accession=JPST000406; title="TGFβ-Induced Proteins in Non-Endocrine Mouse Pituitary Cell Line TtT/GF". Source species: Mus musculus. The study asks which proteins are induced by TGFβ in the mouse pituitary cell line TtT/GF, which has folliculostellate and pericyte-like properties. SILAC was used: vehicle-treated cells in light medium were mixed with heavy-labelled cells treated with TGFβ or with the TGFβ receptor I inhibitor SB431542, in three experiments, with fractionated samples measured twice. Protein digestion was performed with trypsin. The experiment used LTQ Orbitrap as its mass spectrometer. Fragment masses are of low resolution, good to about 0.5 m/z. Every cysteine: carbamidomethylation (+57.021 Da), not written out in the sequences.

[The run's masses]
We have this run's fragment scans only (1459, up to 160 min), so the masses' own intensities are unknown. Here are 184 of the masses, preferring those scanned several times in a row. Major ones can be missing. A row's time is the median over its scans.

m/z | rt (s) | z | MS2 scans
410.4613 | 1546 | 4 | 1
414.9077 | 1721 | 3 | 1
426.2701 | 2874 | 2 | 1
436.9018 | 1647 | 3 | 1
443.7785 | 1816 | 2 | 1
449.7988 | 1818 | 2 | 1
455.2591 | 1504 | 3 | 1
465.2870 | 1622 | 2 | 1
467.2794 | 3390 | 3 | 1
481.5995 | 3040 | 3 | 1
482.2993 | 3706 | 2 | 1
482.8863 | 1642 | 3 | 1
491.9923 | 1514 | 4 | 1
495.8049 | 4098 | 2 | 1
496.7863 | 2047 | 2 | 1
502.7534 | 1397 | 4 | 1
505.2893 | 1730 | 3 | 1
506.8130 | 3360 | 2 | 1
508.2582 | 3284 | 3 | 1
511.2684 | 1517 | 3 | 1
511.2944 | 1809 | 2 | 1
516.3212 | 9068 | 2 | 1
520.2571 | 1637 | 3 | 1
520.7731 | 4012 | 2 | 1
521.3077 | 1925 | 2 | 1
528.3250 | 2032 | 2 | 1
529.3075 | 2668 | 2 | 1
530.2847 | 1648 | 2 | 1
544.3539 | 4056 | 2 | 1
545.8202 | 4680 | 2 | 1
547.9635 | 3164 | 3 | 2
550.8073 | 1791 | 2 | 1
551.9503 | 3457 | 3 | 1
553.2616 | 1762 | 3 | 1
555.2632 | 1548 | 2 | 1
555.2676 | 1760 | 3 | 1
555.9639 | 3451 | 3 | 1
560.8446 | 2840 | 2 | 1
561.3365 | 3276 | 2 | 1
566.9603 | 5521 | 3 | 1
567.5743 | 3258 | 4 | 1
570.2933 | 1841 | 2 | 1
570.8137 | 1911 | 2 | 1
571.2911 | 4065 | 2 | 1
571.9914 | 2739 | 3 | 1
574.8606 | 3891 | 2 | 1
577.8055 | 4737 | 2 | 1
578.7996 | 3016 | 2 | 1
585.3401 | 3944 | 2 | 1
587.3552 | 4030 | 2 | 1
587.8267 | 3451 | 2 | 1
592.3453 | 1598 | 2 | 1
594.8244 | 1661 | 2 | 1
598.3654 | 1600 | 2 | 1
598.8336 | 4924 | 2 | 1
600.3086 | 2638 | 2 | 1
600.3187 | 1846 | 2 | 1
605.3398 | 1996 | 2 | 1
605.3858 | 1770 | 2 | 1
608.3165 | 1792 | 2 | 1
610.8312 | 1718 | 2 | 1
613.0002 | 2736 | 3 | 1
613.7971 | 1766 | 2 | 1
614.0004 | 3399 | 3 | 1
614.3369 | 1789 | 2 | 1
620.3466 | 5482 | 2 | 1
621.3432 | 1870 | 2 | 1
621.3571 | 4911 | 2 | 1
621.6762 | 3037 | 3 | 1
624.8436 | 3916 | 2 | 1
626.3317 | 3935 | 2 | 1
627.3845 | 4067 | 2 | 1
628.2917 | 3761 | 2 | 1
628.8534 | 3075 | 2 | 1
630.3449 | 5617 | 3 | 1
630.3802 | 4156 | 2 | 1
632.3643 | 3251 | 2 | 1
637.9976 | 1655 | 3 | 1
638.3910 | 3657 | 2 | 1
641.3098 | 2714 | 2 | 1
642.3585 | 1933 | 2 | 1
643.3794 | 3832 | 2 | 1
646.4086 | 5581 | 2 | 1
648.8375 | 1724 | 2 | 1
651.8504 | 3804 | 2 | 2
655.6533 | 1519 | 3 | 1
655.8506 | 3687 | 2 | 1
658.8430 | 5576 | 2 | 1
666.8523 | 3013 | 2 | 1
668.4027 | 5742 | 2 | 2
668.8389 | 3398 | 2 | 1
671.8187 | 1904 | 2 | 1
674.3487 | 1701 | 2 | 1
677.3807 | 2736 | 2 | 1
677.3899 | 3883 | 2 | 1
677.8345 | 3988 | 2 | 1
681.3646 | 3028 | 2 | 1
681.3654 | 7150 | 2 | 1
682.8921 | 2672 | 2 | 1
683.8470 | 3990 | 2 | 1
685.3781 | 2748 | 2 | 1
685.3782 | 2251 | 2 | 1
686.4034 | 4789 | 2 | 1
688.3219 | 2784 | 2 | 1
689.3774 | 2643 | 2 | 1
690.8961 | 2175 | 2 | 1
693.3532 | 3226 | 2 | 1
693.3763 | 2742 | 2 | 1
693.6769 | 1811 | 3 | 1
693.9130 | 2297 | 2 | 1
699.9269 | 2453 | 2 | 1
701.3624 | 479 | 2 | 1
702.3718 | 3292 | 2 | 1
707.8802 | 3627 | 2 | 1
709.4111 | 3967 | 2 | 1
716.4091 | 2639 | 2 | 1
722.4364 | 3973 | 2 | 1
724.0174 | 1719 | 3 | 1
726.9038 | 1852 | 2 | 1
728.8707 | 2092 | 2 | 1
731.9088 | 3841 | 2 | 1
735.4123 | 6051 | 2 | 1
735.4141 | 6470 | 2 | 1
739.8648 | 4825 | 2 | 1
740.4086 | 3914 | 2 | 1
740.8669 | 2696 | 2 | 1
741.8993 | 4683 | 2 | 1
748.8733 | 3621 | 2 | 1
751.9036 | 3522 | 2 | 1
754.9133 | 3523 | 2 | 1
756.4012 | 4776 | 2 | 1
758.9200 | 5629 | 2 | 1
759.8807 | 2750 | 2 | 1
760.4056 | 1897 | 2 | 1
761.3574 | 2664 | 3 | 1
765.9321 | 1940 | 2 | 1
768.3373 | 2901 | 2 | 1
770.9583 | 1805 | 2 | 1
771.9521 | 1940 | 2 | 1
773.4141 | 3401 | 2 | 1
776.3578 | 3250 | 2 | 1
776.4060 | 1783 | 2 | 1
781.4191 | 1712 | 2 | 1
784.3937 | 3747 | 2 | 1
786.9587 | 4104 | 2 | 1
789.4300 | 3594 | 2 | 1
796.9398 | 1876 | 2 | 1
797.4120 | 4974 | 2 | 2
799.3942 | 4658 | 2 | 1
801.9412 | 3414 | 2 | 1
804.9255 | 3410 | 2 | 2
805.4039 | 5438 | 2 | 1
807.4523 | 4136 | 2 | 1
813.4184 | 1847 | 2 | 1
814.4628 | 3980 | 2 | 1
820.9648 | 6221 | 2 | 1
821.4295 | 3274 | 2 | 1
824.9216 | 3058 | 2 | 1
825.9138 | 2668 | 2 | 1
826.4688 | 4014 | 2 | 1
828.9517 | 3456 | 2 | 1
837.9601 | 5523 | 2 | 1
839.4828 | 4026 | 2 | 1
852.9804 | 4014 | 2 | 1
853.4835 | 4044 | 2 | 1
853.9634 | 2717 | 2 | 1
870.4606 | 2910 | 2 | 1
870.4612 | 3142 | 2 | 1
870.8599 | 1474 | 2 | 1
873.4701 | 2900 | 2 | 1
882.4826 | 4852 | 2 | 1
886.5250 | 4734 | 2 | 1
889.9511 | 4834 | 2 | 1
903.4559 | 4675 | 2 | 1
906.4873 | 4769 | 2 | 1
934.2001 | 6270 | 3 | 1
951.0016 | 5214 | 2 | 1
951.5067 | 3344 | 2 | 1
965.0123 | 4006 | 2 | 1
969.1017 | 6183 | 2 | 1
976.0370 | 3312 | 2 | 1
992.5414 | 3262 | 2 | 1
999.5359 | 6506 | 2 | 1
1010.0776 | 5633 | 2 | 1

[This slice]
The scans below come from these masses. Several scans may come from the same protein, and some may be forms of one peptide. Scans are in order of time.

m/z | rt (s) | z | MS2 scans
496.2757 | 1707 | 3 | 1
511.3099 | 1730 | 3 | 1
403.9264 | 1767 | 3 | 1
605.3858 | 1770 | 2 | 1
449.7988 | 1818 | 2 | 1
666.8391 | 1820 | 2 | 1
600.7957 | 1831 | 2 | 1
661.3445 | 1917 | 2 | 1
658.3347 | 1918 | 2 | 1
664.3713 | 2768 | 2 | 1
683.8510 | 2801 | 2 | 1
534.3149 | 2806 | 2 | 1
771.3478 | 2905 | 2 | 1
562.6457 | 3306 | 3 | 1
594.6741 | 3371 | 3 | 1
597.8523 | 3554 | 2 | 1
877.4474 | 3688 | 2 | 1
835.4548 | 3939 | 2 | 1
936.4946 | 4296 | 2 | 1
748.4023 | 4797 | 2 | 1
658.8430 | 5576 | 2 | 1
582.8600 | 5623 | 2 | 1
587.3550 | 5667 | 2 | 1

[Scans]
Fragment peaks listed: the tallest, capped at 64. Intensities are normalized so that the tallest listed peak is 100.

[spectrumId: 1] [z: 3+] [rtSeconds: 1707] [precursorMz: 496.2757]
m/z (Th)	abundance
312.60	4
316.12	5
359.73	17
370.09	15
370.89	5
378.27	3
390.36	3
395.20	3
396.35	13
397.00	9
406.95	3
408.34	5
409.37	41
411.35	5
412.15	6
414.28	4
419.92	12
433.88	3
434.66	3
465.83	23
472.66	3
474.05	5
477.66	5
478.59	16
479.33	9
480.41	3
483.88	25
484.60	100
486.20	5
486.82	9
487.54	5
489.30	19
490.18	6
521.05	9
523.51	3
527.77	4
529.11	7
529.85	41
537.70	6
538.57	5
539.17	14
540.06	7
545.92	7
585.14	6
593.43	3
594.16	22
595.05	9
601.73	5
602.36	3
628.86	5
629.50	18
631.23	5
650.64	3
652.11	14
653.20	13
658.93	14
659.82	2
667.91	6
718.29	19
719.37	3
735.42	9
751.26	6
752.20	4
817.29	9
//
First choice: QTAQQIVSHVQNK(+6.02) [99%]
Ion assignments: 359.73: y6^2, 395.20: y3, 396.35: y10^3, 409.37: y7^2, 419.92: b8-H2O^2 or y11^3, 465.83: y8^2, 529.85: y9^2, 539.17: b5-H2O, 594.16: y10^2, 629.50: y11^2, 658.93: b12-H2O^2, 718.29: y6, 719.37: y6 isotope, 817.29: y7

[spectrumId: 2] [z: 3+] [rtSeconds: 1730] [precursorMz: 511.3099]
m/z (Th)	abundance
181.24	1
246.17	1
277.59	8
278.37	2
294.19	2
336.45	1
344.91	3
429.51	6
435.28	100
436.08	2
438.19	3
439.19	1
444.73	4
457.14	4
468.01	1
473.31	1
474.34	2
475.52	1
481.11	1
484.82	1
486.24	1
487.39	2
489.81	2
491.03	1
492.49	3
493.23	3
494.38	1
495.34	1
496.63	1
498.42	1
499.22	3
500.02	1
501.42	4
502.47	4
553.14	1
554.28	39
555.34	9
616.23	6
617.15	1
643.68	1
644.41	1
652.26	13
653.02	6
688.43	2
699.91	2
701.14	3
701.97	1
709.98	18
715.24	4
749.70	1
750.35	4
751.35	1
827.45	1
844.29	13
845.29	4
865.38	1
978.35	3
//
First choice: IDNR(+6.02)PLEK(+6.02)PYIR(+6.02) [99%]
Ion assignments: 277.59: y4^2, 435.28: y10^3, 457.14: y3, 489.81: b8^2, 554.28: y4, 555.34: y4 isotope, 652.26: y10^2, 688.43: y5, 709.98: y11^2, 715.24: b6, 844.29: b7, 845.29: b7 isotope, 978.35: b8

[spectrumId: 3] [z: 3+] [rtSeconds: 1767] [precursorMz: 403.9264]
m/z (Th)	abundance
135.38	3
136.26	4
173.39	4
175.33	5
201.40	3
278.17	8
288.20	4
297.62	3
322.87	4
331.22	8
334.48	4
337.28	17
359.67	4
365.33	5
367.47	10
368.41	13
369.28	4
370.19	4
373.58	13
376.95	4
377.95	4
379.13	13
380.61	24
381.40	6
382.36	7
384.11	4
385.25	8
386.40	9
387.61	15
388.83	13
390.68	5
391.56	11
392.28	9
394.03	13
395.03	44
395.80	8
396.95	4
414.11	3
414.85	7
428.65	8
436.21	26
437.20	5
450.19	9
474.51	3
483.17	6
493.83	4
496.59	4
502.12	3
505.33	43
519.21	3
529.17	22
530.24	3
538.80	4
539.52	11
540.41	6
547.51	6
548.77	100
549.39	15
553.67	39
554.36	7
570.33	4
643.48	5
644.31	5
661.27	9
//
First choice: LSK(+6.02)DPNIVIAK(+6.02) [99%]
Ion assignments: 337.28: y3, 379.13: b7-NH3^2 or b7-H2O^2, 380.61: y7^2, 387.61: b7^2, 436.21: y4, 450.19: b4, 505.33: y9^2, 529.17: b10^2 or b5-H2O, 548.77: y10^2, 549.39: y5, 661.27: b6

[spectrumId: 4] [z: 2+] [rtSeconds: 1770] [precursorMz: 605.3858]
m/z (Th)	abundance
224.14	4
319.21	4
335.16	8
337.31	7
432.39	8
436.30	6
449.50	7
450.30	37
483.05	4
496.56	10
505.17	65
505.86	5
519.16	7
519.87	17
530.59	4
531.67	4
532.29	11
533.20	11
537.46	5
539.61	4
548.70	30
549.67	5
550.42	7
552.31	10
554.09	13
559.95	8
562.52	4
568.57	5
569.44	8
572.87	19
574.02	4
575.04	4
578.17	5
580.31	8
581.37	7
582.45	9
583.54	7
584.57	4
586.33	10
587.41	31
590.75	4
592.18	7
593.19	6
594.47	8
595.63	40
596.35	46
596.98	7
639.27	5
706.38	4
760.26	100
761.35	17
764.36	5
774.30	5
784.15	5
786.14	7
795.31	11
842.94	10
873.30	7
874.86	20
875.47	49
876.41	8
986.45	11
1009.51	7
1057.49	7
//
The same neutral mass as scan 3, at another charge and at about the same time. Shared peaks include scan 3's b4, y3, y4, y9^2 and y10^2.
First choice: LSK(+6.02)DPNIVIAK(+6.02) [99%]
Ion assignments: 224.14: y2, 319.21: y3-H2O, 335.16: b3, 337.31: y3, 436.30: y4, 450.30: b4, 505.17: y9^2, 532.29: y5-NH3, 548.70: y10^2, 596.35: p-H2O^2, 760.26: y7, 761.35: y7 isotope, 774.30: b7, 873.30: b8, 875.47: y8, 876.41: y8 isotope, 986.45: b9, 1009.51: y9, 1057.49: b10

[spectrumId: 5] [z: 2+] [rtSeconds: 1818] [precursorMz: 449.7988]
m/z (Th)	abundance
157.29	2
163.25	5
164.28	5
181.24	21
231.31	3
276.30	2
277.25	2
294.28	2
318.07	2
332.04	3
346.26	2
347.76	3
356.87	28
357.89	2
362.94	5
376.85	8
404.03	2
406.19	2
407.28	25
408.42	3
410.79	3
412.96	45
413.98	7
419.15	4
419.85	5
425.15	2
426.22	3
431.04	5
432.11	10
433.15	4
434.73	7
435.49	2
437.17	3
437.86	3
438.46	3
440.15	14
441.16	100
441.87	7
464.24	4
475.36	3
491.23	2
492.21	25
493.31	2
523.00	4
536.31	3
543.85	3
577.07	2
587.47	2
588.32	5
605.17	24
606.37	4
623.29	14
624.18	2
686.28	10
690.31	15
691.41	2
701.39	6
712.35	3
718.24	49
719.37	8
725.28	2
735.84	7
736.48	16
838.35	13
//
First choice: R(+6.02)LSELLR(+6.02) [99%]
Ion assignments: 181.24: y1, 294.28: y2, 346.26: b3-NH3, 407.28: y3, 408.42: y3 isotope, 492.21: b4, 493.31: b4 isotope, 536.31: y4, 588.32: b5-NH3, 605.17: b5, 623.29: y5, 624.18: y5 isotope, 690.31: a6, 701.39: b6-NH3, 718.24: b6, 719.37: b6 isotope, 736.48: y6

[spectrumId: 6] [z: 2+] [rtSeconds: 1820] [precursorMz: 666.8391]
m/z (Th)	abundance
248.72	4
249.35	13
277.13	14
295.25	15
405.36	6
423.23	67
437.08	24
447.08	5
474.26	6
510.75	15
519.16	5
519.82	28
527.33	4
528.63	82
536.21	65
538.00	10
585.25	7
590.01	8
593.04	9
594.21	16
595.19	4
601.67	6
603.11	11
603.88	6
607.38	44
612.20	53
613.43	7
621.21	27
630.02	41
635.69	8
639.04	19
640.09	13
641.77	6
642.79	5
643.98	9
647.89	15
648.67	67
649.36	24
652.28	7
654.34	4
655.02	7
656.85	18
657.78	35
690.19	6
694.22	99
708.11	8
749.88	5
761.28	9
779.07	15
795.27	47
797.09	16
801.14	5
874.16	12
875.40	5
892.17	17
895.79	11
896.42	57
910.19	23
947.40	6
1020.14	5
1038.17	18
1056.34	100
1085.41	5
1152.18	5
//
First choice: YICTTSAIQNR(+6.02) [99%]
Ion assignments: 277.13: b2, 295.25: y2, 423.23: y3, 437.08: b3, 519.16: y4-NH3, 528.63: y9^2, 536.21: y4, 538.00: b4, 585.25: y10^2, 607.38: y5, 621.21: b5-H2O, 639.04: b5, 657.78: p-H2O^2, 694.22: y6, 708.11: b6-H2O, 779.07: b7-H2O, 795.27: y7, 797.09: b7, 892.17: b8-H2O, 896.42: y8, 910.19: b8, 1038.17: b9, 1056.34: y9

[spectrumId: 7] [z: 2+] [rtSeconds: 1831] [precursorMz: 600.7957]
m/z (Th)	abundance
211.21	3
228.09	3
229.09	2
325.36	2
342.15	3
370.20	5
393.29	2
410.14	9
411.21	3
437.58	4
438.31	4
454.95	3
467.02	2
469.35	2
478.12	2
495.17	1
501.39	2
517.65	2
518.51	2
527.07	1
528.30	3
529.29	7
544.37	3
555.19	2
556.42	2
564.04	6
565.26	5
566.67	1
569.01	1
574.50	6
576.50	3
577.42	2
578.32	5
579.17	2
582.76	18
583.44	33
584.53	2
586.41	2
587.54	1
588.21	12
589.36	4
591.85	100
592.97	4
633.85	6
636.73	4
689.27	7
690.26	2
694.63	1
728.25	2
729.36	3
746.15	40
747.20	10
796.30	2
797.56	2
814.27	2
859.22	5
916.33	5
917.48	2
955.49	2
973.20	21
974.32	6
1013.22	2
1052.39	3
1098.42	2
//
First choice: LNGGLGTSMGCK(+6.02) [99%]
Ion assignments: 211.21: b2-NH3, 228.09: b2, 342.15: b4, 370.20: y3, 438.31: b5-NH3, 544.37: y11^2, 588.21: y5, 589.36: y5 isotope, 591.85: p-H2O^2, 689.27: y6, 690.26: y6 isotope, 728.25: y7-H2O, 746.15: y7, 747.20: y7 isotope, 859.22: y8, 916.33: y9, 917.48: y9 isotope, 973.20: y10, 974.32: y10 isotope

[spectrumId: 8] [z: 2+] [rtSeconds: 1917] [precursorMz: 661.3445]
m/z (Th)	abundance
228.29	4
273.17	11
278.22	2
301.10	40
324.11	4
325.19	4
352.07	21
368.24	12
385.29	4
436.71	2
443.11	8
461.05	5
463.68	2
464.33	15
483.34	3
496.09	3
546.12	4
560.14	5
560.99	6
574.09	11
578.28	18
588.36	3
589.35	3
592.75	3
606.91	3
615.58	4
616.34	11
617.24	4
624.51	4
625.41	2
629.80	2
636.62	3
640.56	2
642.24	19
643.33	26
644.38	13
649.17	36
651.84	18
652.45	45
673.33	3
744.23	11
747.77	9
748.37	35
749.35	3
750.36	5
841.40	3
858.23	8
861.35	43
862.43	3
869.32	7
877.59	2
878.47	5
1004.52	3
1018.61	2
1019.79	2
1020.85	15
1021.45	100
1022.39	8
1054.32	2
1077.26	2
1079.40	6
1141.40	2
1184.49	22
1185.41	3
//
First choice: HYCIVANPVSR(+6.02) [99%]
Ion assignments: 273.17: a2, 301.10: b2, 443.11: b3-H2O, 461.05: b3, 464.33: y4, 546.12: a4, 560.14: y5-H2O, 574.09: b4, 578.28: y5, 592.75: y10^2, 649.17: y6, 652.45: p-H2O^2, 673.33: b5, 744.23: b6, 748.37: y7, 749.35: y7 isotope, 841.40: b7-NH3, 858.23: b7, 861.35: y8, 862.43: y8 isotope, 1004.52: y9-NH3, 1021.45: y9, 1022.39: y9 isotope, 1054.32: b9, 1141.40: b10, 1184.49: y10, 1185.41: y10 isotope

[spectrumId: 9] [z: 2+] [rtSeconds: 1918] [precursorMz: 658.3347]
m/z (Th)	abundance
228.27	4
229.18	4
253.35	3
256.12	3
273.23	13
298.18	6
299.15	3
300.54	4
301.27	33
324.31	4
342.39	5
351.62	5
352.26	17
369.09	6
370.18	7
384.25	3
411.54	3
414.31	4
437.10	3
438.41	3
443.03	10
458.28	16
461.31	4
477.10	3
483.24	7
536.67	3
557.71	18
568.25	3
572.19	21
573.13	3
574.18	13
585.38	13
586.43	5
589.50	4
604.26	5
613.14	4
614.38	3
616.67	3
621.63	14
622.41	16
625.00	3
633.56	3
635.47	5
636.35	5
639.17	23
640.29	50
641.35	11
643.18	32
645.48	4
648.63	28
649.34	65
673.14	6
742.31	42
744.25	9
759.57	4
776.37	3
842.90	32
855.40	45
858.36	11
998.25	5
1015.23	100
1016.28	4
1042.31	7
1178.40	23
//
Compared with scan 8, this peptide measures about 6.02 Da lighter. Recurring here: scan 8's b2, b4, b5, b6 and b7. Moved by the same mass: scan 8's y4 to 458.28, y5 to 572.19, y6 to 643.18, y7 to 742.31, y8 to 855.40.
First choice: HYCIVANPVSR [99%]
Ion assignments: 273.23: a2, 301.27: b2, 443.03: b3-H2O, 458.28: y4, 572.19: y5, 573.13: y5 isotope, 574.18: b4, 643.18: y6, 649.34: p-H2O^2, 673.14: b5, 742.31: y7, 744.25: b6, 855.40: y8, 858.36: b7, 1015.23: y9, 1016.28: y9 isotope, 1178.40: y10

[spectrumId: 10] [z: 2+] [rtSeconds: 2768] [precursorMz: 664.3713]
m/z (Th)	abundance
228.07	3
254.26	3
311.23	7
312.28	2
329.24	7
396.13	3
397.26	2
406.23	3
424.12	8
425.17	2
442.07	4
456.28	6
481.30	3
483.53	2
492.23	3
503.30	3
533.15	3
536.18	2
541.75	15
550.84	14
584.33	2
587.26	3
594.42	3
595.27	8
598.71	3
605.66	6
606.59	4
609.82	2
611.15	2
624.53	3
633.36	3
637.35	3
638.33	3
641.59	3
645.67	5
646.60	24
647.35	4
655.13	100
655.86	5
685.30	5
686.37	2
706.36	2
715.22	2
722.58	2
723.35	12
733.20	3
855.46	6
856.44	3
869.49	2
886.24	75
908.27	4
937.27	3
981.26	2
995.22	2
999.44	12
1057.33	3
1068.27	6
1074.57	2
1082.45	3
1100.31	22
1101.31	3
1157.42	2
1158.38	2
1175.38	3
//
First choice: LNTIYQNNLTK(+6.02) [99%]
Ion assignments: 228.07: b2, 254.26: y2, 311.23: b3-H2O, 329.24: b3, 424.12: b4-H2O, 442.07: b4, 481.30: y4, 541.75: y9-H2O^2, 550.84: y9^2, 587.26: b5-H2O, 595.27: y5, 655.13: p-H2O^2, 715.22: b6-H2O, 723.35: y6, 733.20: b6, 886.24: y7, 999.44: y8, 1074.57: b9, 1082.45: y9-H2O, 1100.31: y9, 1101.31: y9 isotope, 1157.42: b10-H2O, 1175.38: b10

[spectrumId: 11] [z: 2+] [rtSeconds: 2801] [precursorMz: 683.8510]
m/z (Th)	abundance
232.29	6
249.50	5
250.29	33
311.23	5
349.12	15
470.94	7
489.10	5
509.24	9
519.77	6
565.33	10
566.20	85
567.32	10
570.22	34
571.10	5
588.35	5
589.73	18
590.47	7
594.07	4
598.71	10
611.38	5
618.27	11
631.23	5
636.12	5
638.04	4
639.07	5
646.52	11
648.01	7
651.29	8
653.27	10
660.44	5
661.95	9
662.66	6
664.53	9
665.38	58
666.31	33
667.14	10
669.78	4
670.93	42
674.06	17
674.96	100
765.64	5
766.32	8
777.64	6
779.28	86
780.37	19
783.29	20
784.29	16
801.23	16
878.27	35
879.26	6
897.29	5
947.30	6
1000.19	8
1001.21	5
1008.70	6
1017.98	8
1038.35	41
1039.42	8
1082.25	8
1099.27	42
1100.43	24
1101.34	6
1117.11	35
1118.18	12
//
First choice: LGGTCVNVGCVPK(+6.02) [99%]
Ion assignments: 349.12: y3, 489.10: b5, 509.24: y4, 519.77: y9^2, 566.20: y5, 567.32: y5 isotope, 570.22: y10^2, 589.73: y11-H2O^2, 598.71: y11^2, 618.27: y12-H2O^2, 665.38: y6, 666.31: y6 isotope, 674.96: p-H2O^2, 779.28: y7, 780.37: y7 isotope, 783.29: b8-H2O, 801.23: b8, 878.27: y8, 879.26: y8 isotope, 1038.35: y9, 1039.42: y9 isotope

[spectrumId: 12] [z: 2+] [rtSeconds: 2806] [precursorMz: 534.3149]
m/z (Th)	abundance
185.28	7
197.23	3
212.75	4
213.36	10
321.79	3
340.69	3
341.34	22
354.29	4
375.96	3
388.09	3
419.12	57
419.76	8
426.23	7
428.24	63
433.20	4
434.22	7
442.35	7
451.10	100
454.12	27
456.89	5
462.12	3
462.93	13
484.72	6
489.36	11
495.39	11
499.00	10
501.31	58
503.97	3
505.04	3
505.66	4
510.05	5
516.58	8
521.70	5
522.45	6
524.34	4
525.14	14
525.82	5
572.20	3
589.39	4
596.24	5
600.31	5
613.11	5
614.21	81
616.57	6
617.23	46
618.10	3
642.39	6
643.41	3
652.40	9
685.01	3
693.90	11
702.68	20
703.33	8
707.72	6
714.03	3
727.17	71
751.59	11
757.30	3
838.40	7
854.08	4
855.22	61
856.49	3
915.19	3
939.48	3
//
First choice: VLQLYPSNK(+6.02) [99%]
Ion assignments: 341.34: b3, 428.24: y7^2, 433.20: y4-H2O, 451.10: y4, 454.12: b4, 525.14: p-H2O^2, 596.24: y5-H2O, 600.31: b5-NH3, 614.21: y5, 617.23: b5, 618.10: b5 isotope, 727.17: y6, 838.40: y7-NH3, 855.22: y7

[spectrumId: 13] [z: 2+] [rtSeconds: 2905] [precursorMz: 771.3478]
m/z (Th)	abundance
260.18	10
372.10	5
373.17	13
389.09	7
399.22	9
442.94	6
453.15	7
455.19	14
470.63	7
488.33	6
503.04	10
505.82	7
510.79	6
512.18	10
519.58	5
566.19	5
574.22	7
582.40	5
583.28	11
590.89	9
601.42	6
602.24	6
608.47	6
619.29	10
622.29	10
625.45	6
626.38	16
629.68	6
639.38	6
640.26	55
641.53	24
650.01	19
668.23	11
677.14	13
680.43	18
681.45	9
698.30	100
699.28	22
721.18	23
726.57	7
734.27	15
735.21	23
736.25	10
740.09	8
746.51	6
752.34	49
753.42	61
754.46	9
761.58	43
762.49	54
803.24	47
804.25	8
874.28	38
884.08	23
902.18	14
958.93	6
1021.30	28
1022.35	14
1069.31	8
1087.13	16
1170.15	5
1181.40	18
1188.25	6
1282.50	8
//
First choice: GMATCFAYGQTGSGK(+6.02) [99%]
Ion assignments: 455.19: y5, 503.04: b5-H2O, 566.19: y6-NH3, 583.28: y6, 640.26: y7, 650.01: b6-H2O, 668.23: b6 or y13-H2O^2, 677.14: y13^2, 721.18: b7-H2O, 762.49: p-H2O^2, 803.24: y8, 804.25: y8 isotope, 874.28: y9, 902.18: b8, 1021.30: y10, 1022.35: y10 isotope, 1069.31: b10-H2O, 1181.40: y11, 1188.25: b11, 1282.50: y12

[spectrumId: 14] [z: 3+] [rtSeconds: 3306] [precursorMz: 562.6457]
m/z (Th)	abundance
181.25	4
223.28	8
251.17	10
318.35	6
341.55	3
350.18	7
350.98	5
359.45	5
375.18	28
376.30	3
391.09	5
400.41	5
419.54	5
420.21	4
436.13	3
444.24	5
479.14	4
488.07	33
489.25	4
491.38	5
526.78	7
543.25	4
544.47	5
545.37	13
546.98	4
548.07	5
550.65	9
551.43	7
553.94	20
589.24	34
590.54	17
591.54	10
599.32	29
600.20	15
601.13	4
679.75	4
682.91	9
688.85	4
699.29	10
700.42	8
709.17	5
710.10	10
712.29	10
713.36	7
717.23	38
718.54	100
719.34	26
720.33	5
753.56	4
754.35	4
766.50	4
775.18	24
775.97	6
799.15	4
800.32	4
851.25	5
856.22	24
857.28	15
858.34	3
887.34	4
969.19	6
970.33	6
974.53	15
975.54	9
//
First choice: HIANYISGIQTIGHR(+6.02) [99%]
Ion assignments: 181.25: y1, 251.17: b2, 375.18: y3, 376.30: y3 isotope, 436.13: b4, 444.24: y8^2, 488.07: y4 or y9^2, 544.47: y10^2, 589.24: y5, 599.32: b5, 600.20: b5 isotope, 682.91: y12^2, 699.29: y6-H2O, 712.29: b6, 717.23: y6, 718.54: y13^2, 753.56: b14^2, 775.18: y14^2, 856.22: b8, 857.28: b8 isotope, 887.34: y8, 974.53: y9, 975.54: y9 isotope

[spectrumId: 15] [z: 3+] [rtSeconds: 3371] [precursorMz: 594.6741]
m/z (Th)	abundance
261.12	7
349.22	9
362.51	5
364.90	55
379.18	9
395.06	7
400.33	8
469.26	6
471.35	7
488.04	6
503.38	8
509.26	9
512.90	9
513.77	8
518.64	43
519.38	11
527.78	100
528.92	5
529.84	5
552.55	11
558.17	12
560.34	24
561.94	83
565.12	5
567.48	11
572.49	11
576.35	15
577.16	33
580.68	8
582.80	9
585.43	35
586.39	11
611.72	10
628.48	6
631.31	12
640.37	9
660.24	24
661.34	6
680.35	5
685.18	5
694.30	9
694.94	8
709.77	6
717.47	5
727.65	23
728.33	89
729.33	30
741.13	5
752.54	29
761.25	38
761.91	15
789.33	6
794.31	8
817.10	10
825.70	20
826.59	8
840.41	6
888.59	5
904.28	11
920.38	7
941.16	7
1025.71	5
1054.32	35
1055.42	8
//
First choice: MEK(+6.02)PPAPPSLPAGPPGVK(+6.02) [99%]
Ion assignments: 261.12: b2, 364.90: y8^2, 379.18: b7^2, 395.06: b3, 471.35: b9^2, 503.38: y5, 518.64: b10-H2O^2, 527.78: b10^2, 560.34: y6, 561.94: y12^2, 576.35: b11^2, 611.72: b12^2, 631.31: y7, 640.37: b13^2, 660.24: b6, 661.34: b6 isotope, 694.30: y15^2, 728.33: y8, 729.33: y8 isotope, 752.54: y16-H2O^2, 761.25: y16^2, 817.10: y17-H2O^2, 825.70: y17^2

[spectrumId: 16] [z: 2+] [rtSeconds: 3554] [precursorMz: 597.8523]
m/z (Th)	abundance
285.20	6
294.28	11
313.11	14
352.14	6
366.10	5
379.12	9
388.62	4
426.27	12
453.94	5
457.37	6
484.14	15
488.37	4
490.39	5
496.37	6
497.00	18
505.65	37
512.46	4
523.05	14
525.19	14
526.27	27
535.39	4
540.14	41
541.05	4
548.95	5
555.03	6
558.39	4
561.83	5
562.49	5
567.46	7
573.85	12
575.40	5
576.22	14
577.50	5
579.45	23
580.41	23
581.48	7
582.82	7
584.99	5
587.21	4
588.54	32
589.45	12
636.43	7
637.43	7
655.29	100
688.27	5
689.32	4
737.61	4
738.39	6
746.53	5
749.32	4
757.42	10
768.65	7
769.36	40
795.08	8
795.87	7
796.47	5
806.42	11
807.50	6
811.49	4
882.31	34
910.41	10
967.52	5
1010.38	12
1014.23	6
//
First choice: AIQLNPTYIR(+6.02) [99%]
Ion assignments: 285.20: a3, 294.28: y2, 313.11: b3, 426.27: b4, 457.37: y3, 505.65: y8^2, 540.14: b5, 541.05: b5 isotope, 558.39: y4, 588.54: p-H2O^2, 655.29: y5, 738.39: b7, 769.36: y6, 882.31: y7, 1010.38: y8

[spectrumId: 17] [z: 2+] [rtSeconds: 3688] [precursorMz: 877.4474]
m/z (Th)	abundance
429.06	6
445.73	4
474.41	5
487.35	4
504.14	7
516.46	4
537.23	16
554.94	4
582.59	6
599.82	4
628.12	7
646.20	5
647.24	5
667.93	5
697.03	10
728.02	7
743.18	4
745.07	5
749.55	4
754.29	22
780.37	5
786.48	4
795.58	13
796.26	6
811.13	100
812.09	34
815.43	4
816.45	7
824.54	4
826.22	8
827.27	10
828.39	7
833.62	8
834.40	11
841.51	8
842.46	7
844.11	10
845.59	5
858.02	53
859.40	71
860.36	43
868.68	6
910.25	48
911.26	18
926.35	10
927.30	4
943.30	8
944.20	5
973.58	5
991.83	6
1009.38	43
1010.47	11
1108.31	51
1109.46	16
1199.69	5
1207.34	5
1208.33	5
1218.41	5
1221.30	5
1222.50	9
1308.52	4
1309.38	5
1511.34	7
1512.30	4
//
First choice: YPANSIVVVGGCPVCR(+6.02) [99%]
Ion assignments: 429.06: b4-NH3, 537.23: y4, 628.12: b6-H2O, 646.20: b6, 697.03: y5, 728.02: b7-NH3, 745.07: b7, 754.29: y6, 795.58: y15^2, 811.13: y7, 812.09: y7 isotope, 826.22: b8-H2O, 827.27: b8-NH3, 844.11: b8, 910.25: y8, 911.26: y8 isotope, 926.35: b9-NH3, 927.30: b9-NH3 isotope, 943.30: b9, 944.20: b9 isotope, 1009.38: y9, 1010.47: y9 isotope, 1108.31: y10, 1109.46: y10 isotope, 1221.30: y11, 1308.52: y12

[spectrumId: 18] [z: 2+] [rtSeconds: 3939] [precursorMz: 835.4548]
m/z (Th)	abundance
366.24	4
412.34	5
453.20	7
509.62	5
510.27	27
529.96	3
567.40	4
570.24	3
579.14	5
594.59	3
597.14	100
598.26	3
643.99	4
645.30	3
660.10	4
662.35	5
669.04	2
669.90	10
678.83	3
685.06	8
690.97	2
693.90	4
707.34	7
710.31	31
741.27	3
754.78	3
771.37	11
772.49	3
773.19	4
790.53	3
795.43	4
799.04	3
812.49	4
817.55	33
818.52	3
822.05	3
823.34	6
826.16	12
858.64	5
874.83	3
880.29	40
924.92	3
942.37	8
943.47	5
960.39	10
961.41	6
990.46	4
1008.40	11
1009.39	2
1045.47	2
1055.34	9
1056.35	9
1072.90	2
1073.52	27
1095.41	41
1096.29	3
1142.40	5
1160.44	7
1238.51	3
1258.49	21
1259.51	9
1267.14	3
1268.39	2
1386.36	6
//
First choice: LGLQYSQGLISGSNAR(+6.02) [99%]
Ion assignments: 453.20: y4, 510.27: y5, 579.14: y6-H2O, 597.14: y6, 598.26: y6 isotope, 645.30: b6-NH3, 662.35: b6, 693.90: y13^2, 710.31: y7, 773.19: b7-NH3, 823.34: y8, 826.16: p-H2O^2, 880.29: y9, 942.37: b9-H2O, 960.39: b9, 961.41: b9 isotope, 990.46: y10-H2O, 1008.40: y10, 1009.39: y10 isotope, 1045.47: a10, 1055.34: b10-H2O, 1056.35: b10-NH3, 1073.52: b10, 1095.41: y11, 1096.29: y11 isotope, 1142.40: b11-H2O, 1160.44: b11, 1258.49: y12, 1259.51: y12 isotope

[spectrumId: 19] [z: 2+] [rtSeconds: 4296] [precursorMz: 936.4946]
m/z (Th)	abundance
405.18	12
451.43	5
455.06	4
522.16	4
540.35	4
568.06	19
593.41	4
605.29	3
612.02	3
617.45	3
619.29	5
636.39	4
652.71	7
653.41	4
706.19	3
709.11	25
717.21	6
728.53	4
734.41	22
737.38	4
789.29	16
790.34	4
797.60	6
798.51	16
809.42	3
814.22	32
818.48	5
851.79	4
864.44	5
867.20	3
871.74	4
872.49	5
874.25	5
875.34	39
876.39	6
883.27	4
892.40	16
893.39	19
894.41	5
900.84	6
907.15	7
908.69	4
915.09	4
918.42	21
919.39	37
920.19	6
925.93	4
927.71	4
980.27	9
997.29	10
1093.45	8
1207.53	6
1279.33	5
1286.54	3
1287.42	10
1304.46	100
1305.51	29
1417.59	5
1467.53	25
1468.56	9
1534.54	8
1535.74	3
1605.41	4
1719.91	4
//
First choice: LYQYPNFAGPQAALANK(+6.02) [99%]
Ion assignments: 405.18: b3, 522.16: y5, 568.06: b4, 652.71: y13^2, 734.41: y14^2, 798.51: y15^2, 818.48: y8, 875.34: y9, 876.39: y9 isotope, 980.27: b8-NH3, 997.29: b8, 1093.45: y11, 1207.53: y12, 1279.33: b11, 1286.54: y13-H2O, 1287.42: y13-NH3, 1304.46: y13, 1305.51: y13 isotope, 1467.53: y14, 1468.56: y14 isotope, 1534.54: b14

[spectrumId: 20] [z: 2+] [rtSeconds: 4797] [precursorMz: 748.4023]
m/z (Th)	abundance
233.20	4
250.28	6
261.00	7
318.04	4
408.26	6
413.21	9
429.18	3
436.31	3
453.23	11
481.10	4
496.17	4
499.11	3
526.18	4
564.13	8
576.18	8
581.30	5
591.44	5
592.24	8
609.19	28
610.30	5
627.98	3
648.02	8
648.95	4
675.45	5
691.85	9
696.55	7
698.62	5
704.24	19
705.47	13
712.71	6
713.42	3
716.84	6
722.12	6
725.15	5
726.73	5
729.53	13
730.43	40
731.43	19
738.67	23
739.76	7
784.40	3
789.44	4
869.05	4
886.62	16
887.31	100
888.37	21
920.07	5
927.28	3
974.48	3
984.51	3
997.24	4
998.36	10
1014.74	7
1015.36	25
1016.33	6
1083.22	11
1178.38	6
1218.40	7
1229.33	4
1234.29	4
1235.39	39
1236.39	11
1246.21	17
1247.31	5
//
First choice: LFGYQPTIYYPK(+6.02) [99%]
Ion assignments: 261.00: b2, 318.04: b3, 413.21: y3, 453.23: a4, 481.10: b4, 576.18: y4, 592.24: b5-NH3, 609.19: b5, 610.30: b5 isotope, 691.85: y11^2, 887.31: y7, 888.37: y7 isotope, 998.36: y8-NH3, 1015.36: y8, 1016.33: y8 isotope, 1178.38: y9, 1229.33: b10-NH3, 1235.39: y10, 1236.39: y10 isotope

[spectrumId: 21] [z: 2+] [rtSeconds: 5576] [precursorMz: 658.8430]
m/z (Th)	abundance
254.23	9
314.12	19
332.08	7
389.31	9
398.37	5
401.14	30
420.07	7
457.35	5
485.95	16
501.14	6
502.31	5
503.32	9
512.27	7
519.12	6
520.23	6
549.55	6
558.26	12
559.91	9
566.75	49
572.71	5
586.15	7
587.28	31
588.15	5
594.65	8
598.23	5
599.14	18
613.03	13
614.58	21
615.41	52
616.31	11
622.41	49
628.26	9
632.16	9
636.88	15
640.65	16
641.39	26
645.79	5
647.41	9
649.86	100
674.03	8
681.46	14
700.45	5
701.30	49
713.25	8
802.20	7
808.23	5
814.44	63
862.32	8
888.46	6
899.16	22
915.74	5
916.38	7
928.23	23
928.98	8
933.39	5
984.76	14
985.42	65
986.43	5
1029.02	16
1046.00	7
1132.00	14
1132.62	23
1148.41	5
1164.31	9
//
First choice: SPFGNLNWFTK(+6.02) [99%]
Ion assignments: 254.23: y2, 314.12: b3-H2O, 332.08: b3, 401.14: y3, 566.75: y9^2, 587.28: y4, 588.15: y4 isotope, 598.23: b6-H2O, 599.14: b6-NH3, 615.41: y10^2, 649.86: p-H2O^2, 701.30: y5, 713.25: b7-NH3, 814.44: y6, 888.46: a8, 916.38: b8, 985.42: y8, 986.43: y8 isotope, 1132.62: y9

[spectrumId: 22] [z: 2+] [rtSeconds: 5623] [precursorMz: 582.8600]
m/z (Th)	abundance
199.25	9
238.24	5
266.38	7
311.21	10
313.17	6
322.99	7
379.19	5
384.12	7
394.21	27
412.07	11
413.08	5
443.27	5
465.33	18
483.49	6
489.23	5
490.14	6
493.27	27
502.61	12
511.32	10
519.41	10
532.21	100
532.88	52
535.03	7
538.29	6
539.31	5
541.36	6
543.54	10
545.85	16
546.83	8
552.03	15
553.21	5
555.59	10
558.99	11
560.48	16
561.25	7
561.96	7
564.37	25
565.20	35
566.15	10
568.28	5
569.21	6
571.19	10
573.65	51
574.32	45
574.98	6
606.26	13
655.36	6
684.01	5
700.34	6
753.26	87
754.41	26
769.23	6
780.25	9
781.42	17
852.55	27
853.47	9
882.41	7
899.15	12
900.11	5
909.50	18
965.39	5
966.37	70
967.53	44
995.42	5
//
First choice: TPGGVFLNLLK(+6.02) [99%]
Ion assignments: 313.17: b4, 379.19: y3, 384.12: a5, 412.07: b5, 493.27: y4, 532.21: y10^2, 558.99: b6, 573.65: p-H2O^2, 606.26: y5, 753.26: y6, 754.41: y6 isotope, 769.23: b8-NH3, 852.55: y7, 853.47: y7 isotope, 882.41: b9-NH3, 909.50: y8, 966.37: y9, 967.53: y9 isotope, 995.42: b10-NH3

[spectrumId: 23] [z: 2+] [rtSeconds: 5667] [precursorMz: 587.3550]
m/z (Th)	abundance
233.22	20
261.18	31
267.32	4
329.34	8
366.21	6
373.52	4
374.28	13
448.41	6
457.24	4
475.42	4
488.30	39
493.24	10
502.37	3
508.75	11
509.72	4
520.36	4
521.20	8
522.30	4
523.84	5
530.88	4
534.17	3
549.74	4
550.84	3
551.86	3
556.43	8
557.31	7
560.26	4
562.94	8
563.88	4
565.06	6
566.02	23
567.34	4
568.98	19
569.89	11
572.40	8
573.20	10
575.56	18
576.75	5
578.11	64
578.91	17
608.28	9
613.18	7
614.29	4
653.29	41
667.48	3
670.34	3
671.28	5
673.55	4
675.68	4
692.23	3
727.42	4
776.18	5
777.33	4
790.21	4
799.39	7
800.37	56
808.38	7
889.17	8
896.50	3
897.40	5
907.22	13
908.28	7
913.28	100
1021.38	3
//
First choice: FLLFSSLVNK(+6.02) [99%]
Ion assignments: 233.22: a2, 261.18: b2, 366.21: y3, 374.28: b3, 493.24: a4, 521.20: b4, 566.02: y5, 578.11: p-H2O^2, 608.28: b5, 653.29: y6, 800.37: y7, 808.38: b7, 896.50: y8-NH3, 907.22: b8, 908.28: b8 isotope, 913.28: y8, 1021.38: b9

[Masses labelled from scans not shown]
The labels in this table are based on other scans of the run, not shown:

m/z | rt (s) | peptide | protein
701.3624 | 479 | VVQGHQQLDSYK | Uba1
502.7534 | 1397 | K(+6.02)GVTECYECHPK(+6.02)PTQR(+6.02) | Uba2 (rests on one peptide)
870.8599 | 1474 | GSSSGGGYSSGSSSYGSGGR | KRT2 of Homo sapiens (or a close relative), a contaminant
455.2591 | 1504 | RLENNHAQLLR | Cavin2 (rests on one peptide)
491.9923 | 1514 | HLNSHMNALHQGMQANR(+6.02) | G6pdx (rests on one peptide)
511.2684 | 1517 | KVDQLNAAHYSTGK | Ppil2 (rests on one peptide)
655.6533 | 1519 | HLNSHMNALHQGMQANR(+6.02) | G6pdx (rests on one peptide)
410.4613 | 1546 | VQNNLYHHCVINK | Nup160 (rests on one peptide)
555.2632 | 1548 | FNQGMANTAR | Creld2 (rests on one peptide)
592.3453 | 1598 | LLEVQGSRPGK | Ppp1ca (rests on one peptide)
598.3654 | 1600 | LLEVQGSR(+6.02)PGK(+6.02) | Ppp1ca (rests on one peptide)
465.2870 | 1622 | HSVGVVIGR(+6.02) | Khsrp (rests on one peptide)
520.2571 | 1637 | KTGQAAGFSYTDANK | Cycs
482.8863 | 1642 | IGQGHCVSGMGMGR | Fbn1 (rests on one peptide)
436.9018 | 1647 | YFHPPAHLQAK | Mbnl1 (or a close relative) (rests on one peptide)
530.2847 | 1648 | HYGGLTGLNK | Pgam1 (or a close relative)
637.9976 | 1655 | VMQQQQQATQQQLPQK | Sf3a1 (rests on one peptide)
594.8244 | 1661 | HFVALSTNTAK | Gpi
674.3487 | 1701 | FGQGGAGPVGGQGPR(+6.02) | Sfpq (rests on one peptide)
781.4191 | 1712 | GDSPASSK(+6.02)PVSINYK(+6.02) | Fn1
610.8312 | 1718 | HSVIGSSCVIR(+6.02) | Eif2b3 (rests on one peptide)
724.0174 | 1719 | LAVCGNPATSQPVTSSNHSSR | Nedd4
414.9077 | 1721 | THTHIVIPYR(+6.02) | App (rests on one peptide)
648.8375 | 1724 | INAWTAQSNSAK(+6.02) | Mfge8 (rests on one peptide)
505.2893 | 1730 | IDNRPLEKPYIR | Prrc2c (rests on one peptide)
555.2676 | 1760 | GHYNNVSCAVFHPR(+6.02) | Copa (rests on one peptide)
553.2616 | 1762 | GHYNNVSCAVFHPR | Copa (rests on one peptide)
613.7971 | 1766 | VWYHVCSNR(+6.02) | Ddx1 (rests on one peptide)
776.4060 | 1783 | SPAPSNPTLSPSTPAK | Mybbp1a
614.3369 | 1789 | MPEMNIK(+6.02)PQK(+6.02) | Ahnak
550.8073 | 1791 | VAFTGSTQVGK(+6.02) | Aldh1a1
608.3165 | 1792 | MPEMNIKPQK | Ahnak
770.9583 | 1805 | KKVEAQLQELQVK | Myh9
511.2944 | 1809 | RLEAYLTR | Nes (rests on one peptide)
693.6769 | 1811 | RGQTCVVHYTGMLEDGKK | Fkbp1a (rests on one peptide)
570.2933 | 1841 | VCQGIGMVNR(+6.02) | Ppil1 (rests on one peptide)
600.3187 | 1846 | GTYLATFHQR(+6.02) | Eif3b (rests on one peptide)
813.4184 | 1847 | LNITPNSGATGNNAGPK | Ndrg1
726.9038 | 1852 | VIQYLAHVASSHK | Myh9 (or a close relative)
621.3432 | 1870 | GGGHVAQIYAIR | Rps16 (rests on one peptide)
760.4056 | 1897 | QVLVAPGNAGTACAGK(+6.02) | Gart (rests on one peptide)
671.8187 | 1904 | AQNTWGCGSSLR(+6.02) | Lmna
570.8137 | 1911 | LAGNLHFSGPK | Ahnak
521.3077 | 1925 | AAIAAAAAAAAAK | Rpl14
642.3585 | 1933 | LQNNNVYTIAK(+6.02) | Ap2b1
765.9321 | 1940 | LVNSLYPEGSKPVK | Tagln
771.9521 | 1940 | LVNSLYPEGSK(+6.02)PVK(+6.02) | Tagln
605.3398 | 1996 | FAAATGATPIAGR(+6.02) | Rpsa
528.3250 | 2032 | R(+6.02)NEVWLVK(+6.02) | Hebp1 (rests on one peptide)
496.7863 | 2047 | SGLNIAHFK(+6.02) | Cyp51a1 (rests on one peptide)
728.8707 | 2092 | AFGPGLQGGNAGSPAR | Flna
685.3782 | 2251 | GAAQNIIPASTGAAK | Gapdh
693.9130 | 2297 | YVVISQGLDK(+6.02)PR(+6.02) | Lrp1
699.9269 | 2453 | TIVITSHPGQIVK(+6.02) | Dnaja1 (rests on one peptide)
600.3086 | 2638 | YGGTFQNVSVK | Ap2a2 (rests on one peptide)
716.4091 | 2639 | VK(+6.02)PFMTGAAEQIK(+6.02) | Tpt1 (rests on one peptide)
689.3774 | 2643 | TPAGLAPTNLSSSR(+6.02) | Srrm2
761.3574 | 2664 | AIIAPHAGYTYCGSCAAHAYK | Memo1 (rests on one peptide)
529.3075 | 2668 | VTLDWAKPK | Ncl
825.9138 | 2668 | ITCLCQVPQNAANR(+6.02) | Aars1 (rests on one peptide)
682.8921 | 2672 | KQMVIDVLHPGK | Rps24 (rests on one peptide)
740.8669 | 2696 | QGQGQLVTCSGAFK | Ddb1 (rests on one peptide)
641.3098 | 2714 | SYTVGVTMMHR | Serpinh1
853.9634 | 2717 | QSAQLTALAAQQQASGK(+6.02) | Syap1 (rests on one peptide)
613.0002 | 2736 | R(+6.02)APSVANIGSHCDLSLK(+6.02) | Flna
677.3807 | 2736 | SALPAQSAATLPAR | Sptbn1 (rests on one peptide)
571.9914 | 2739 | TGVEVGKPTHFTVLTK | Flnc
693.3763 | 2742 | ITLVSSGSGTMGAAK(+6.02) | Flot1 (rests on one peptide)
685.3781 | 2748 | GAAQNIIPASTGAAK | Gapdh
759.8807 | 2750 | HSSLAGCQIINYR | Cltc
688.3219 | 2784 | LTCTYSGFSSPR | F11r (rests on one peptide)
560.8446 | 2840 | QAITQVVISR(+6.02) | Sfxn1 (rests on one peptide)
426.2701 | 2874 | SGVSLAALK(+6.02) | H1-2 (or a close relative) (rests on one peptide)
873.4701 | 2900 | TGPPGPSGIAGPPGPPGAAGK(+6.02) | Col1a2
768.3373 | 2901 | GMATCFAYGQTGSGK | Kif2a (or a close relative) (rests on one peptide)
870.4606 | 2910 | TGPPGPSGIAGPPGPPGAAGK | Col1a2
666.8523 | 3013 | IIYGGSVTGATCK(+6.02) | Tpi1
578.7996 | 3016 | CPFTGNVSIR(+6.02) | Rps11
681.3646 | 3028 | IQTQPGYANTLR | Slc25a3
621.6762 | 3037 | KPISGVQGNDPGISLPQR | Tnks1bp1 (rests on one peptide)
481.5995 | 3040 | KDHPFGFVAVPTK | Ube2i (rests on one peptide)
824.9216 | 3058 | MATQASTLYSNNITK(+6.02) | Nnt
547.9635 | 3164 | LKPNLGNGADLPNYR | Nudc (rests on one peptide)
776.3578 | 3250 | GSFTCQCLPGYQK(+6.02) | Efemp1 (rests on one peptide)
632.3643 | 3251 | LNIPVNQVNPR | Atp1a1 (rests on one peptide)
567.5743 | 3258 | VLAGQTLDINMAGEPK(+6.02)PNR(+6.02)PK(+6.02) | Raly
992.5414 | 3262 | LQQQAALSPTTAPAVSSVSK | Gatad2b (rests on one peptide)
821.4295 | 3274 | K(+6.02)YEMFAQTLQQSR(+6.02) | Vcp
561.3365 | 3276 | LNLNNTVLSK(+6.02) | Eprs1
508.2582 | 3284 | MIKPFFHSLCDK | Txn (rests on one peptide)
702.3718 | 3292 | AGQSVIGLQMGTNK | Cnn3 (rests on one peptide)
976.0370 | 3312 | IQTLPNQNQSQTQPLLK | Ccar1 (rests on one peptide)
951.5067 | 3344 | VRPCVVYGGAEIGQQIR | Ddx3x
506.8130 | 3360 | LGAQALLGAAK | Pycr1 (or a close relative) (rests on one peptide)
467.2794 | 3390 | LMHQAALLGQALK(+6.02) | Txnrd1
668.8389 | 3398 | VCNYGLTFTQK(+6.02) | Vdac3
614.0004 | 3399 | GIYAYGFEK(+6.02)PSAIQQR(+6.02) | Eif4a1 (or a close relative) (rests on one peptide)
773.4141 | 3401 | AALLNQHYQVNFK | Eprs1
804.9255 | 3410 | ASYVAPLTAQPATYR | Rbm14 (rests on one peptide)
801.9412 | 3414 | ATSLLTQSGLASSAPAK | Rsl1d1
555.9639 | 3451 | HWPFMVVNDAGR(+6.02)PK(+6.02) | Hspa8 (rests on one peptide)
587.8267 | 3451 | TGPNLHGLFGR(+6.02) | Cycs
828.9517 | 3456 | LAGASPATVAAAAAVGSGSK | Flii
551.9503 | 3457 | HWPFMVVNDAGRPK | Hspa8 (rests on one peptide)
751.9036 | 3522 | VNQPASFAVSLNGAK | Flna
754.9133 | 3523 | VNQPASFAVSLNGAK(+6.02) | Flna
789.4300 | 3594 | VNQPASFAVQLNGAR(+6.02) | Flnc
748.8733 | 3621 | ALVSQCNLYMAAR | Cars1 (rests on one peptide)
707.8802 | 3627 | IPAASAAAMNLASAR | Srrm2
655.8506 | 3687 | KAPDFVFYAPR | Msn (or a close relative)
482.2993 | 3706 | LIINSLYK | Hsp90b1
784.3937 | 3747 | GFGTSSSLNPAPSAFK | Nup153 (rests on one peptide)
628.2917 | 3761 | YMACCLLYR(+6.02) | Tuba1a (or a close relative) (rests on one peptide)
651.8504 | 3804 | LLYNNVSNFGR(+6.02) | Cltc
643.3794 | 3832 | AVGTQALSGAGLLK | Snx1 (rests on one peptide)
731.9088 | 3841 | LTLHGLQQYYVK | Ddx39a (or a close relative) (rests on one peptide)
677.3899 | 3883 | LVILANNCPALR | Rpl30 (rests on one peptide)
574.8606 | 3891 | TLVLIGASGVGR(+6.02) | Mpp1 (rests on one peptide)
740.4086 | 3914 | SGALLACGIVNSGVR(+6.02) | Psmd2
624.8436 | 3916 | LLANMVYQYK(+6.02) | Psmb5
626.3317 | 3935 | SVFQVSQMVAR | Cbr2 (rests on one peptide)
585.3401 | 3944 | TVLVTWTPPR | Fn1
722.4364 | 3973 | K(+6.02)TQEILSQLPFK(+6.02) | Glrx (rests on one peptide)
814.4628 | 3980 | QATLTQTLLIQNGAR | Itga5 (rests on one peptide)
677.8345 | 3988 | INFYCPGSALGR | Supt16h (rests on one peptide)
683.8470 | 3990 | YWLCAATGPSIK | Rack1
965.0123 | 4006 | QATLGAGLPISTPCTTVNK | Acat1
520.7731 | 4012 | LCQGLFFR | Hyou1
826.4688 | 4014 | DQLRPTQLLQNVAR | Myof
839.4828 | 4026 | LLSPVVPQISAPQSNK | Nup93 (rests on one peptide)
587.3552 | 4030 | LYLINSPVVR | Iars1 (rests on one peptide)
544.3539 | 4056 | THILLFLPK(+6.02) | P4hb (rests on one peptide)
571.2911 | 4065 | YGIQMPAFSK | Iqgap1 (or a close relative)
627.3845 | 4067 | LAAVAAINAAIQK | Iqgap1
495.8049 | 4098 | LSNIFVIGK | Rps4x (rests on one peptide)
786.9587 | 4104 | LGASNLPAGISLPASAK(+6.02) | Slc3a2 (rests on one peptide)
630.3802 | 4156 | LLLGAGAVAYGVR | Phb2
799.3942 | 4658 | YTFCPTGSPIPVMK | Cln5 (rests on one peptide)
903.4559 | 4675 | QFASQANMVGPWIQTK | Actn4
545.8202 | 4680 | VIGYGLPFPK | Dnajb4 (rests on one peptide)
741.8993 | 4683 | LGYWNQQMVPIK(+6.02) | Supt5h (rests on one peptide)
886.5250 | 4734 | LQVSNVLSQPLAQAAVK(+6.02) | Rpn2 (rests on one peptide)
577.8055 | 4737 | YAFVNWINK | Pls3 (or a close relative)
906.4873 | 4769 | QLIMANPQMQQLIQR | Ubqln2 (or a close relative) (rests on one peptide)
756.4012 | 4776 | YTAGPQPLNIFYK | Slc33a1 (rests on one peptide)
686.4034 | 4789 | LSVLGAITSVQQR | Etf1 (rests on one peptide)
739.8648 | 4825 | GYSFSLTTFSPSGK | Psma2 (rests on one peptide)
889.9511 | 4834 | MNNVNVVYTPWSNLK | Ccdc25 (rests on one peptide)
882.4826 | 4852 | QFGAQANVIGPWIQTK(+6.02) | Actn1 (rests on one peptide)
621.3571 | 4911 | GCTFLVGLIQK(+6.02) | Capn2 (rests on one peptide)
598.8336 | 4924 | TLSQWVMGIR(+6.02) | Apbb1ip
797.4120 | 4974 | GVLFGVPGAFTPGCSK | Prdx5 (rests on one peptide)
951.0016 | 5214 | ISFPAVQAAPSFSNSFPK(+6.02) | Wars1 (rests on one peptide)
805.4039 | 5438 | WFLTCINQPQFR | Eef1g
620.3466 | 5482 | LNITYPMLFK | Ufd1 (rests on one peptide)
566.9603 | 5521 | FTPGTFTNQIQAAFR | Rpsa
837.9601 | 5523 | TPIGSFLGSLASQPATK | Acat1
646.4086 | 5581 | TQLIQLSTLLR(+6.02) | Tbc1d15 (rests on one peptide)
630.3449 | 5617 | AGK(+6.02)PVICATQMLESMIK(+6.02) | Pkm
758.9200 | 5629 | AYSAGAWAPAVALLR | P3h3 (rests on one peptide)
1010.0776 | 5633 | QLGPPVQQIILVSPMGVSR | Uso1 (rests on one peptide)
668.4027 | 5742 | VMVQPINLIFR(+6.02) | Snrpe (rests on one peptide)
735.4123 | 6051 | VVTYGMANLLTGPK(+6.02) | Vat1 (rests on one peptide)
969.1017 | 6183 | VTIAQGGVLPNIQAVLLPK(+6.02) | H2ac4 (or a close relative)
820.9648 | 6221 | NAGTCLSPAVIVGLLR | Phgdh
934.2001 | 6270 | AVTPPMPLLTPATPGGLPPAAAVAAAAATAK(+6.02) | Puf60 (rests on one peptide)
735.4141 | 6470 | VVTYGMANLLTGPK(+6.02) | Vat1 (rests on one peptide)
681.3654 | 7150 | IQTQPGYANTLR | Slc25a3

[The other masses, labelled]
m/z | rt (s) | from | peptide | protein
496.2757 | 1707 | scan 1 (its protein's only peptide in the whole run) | QTAQQIVSHVQNK(+6.02) | FAM120A (rests on one peptide)
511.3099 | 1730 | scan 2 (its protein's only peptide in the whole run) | IDNR(+6.02)PLEK(+6.02)PYIR(+6.02) | Prrc2c (rests on one peptide)
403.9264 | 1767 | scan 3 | LSK(+6.02)DPNIVIAK(+6.02) | Pdia3
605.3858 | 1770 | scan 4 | LSK(+6.02)DPNIVIAK(+6.02) | Pdia3
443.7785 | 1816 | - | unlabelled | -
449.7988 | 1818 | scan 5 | R(+6.02)LSELLR(+6.02) | Hsp90ab1 (or a close relative)
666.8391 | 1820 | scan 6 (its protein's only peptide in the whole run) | YICTTSAIQNR(+6.02) | Acly (rests on one peptide)
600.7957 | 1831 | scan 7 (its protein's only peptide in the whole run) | LNGGLGTSMGCK(+6.02) | Ugp2 (rests on one peptide)
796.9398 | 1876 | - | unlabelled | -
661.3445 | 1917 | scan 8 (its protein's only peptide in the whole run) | HYCIVANPVSR(+6.02) | Mvp (rests on one peptide)
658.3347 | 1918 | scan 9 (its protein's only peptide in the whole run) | HYCIVANPVSR | Mvp (rests on one peptide)
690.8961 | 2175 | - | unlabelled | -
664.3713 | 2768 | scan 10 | LNTIYQNNLTK(+6.02) | Gsr
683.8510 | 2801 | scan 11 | LGGTCVNVGCVPK(+6.02) | Gsr
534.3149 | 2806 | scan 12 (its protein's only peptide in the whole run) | VLQLYPSNK(+6.02) | Fkbp4 (rests on one peptide)
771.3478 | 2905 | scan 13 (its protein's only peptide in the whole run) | GMATCFAYGQTGSGK(+6.02) | Kif2a (or a close relative) (rests on one peptide)
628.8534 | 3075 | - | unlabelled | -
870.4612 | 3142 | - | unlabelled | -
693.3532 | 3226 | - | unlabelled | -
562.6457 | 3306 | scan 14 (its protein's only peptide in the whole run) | HIANYISGIQTIGHR(+6.02) | Sf3b3 (rests on one peptide)
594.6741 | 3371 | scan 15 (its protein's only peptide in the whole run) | MEK(+6.02)PPAPPSLPAGPPGVK(+6.02) | Sf3a2 (rests on one peptide)
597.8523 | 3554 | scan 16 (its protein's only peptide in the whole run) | AIQLNPTYIR(+6.02) | Ttc1 (rests on one peptide)
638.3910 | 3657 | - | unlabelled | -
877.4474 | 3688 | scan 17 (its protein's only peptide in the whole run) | YPANSIVVVGGCPVCR(+6.02) | Bri3 (rests on one peptide)
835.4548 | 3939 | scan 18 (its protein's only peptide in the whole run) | LGLQYSQGLISGSNAR(+6.02) | Eif2b4 (rests on one peptide)
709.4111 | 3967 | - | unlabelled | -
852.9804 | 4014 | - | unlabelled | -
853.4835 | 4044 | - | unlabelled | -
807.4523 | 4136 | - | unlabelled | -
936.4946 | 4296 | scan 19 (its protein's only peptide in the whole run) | LYQYPNFAGPQAALANK(+6.02) | Eif2a (rests on one peptide)
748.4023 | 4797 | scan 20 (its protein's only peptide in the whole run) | LFGYQPTIYYPK(+6.02) | Naxe (rests on one peptide)
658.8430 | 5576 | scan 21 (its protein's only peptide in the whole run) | SPFGNLNWFTK(+6.02) | Ano6 (rests on one peptide)
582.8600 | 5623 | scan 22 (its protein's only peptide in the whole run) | TPGGVFLNLLK(+6.02) | Phax (rests on one peptide)
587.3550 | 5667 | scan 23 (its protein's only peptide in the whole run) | FLLFSSLVNK(+6.02) | Nomo1 (rests on one peptide)
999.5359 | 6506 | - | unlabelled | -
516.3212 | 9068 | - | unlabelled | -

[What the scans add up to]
- Scans 10 and 11: 2 peptides of Glutathione reductase, mitochondrial (Gsr, P47791). These scans cover residues 76-88 and 132-142 of its 500 residues.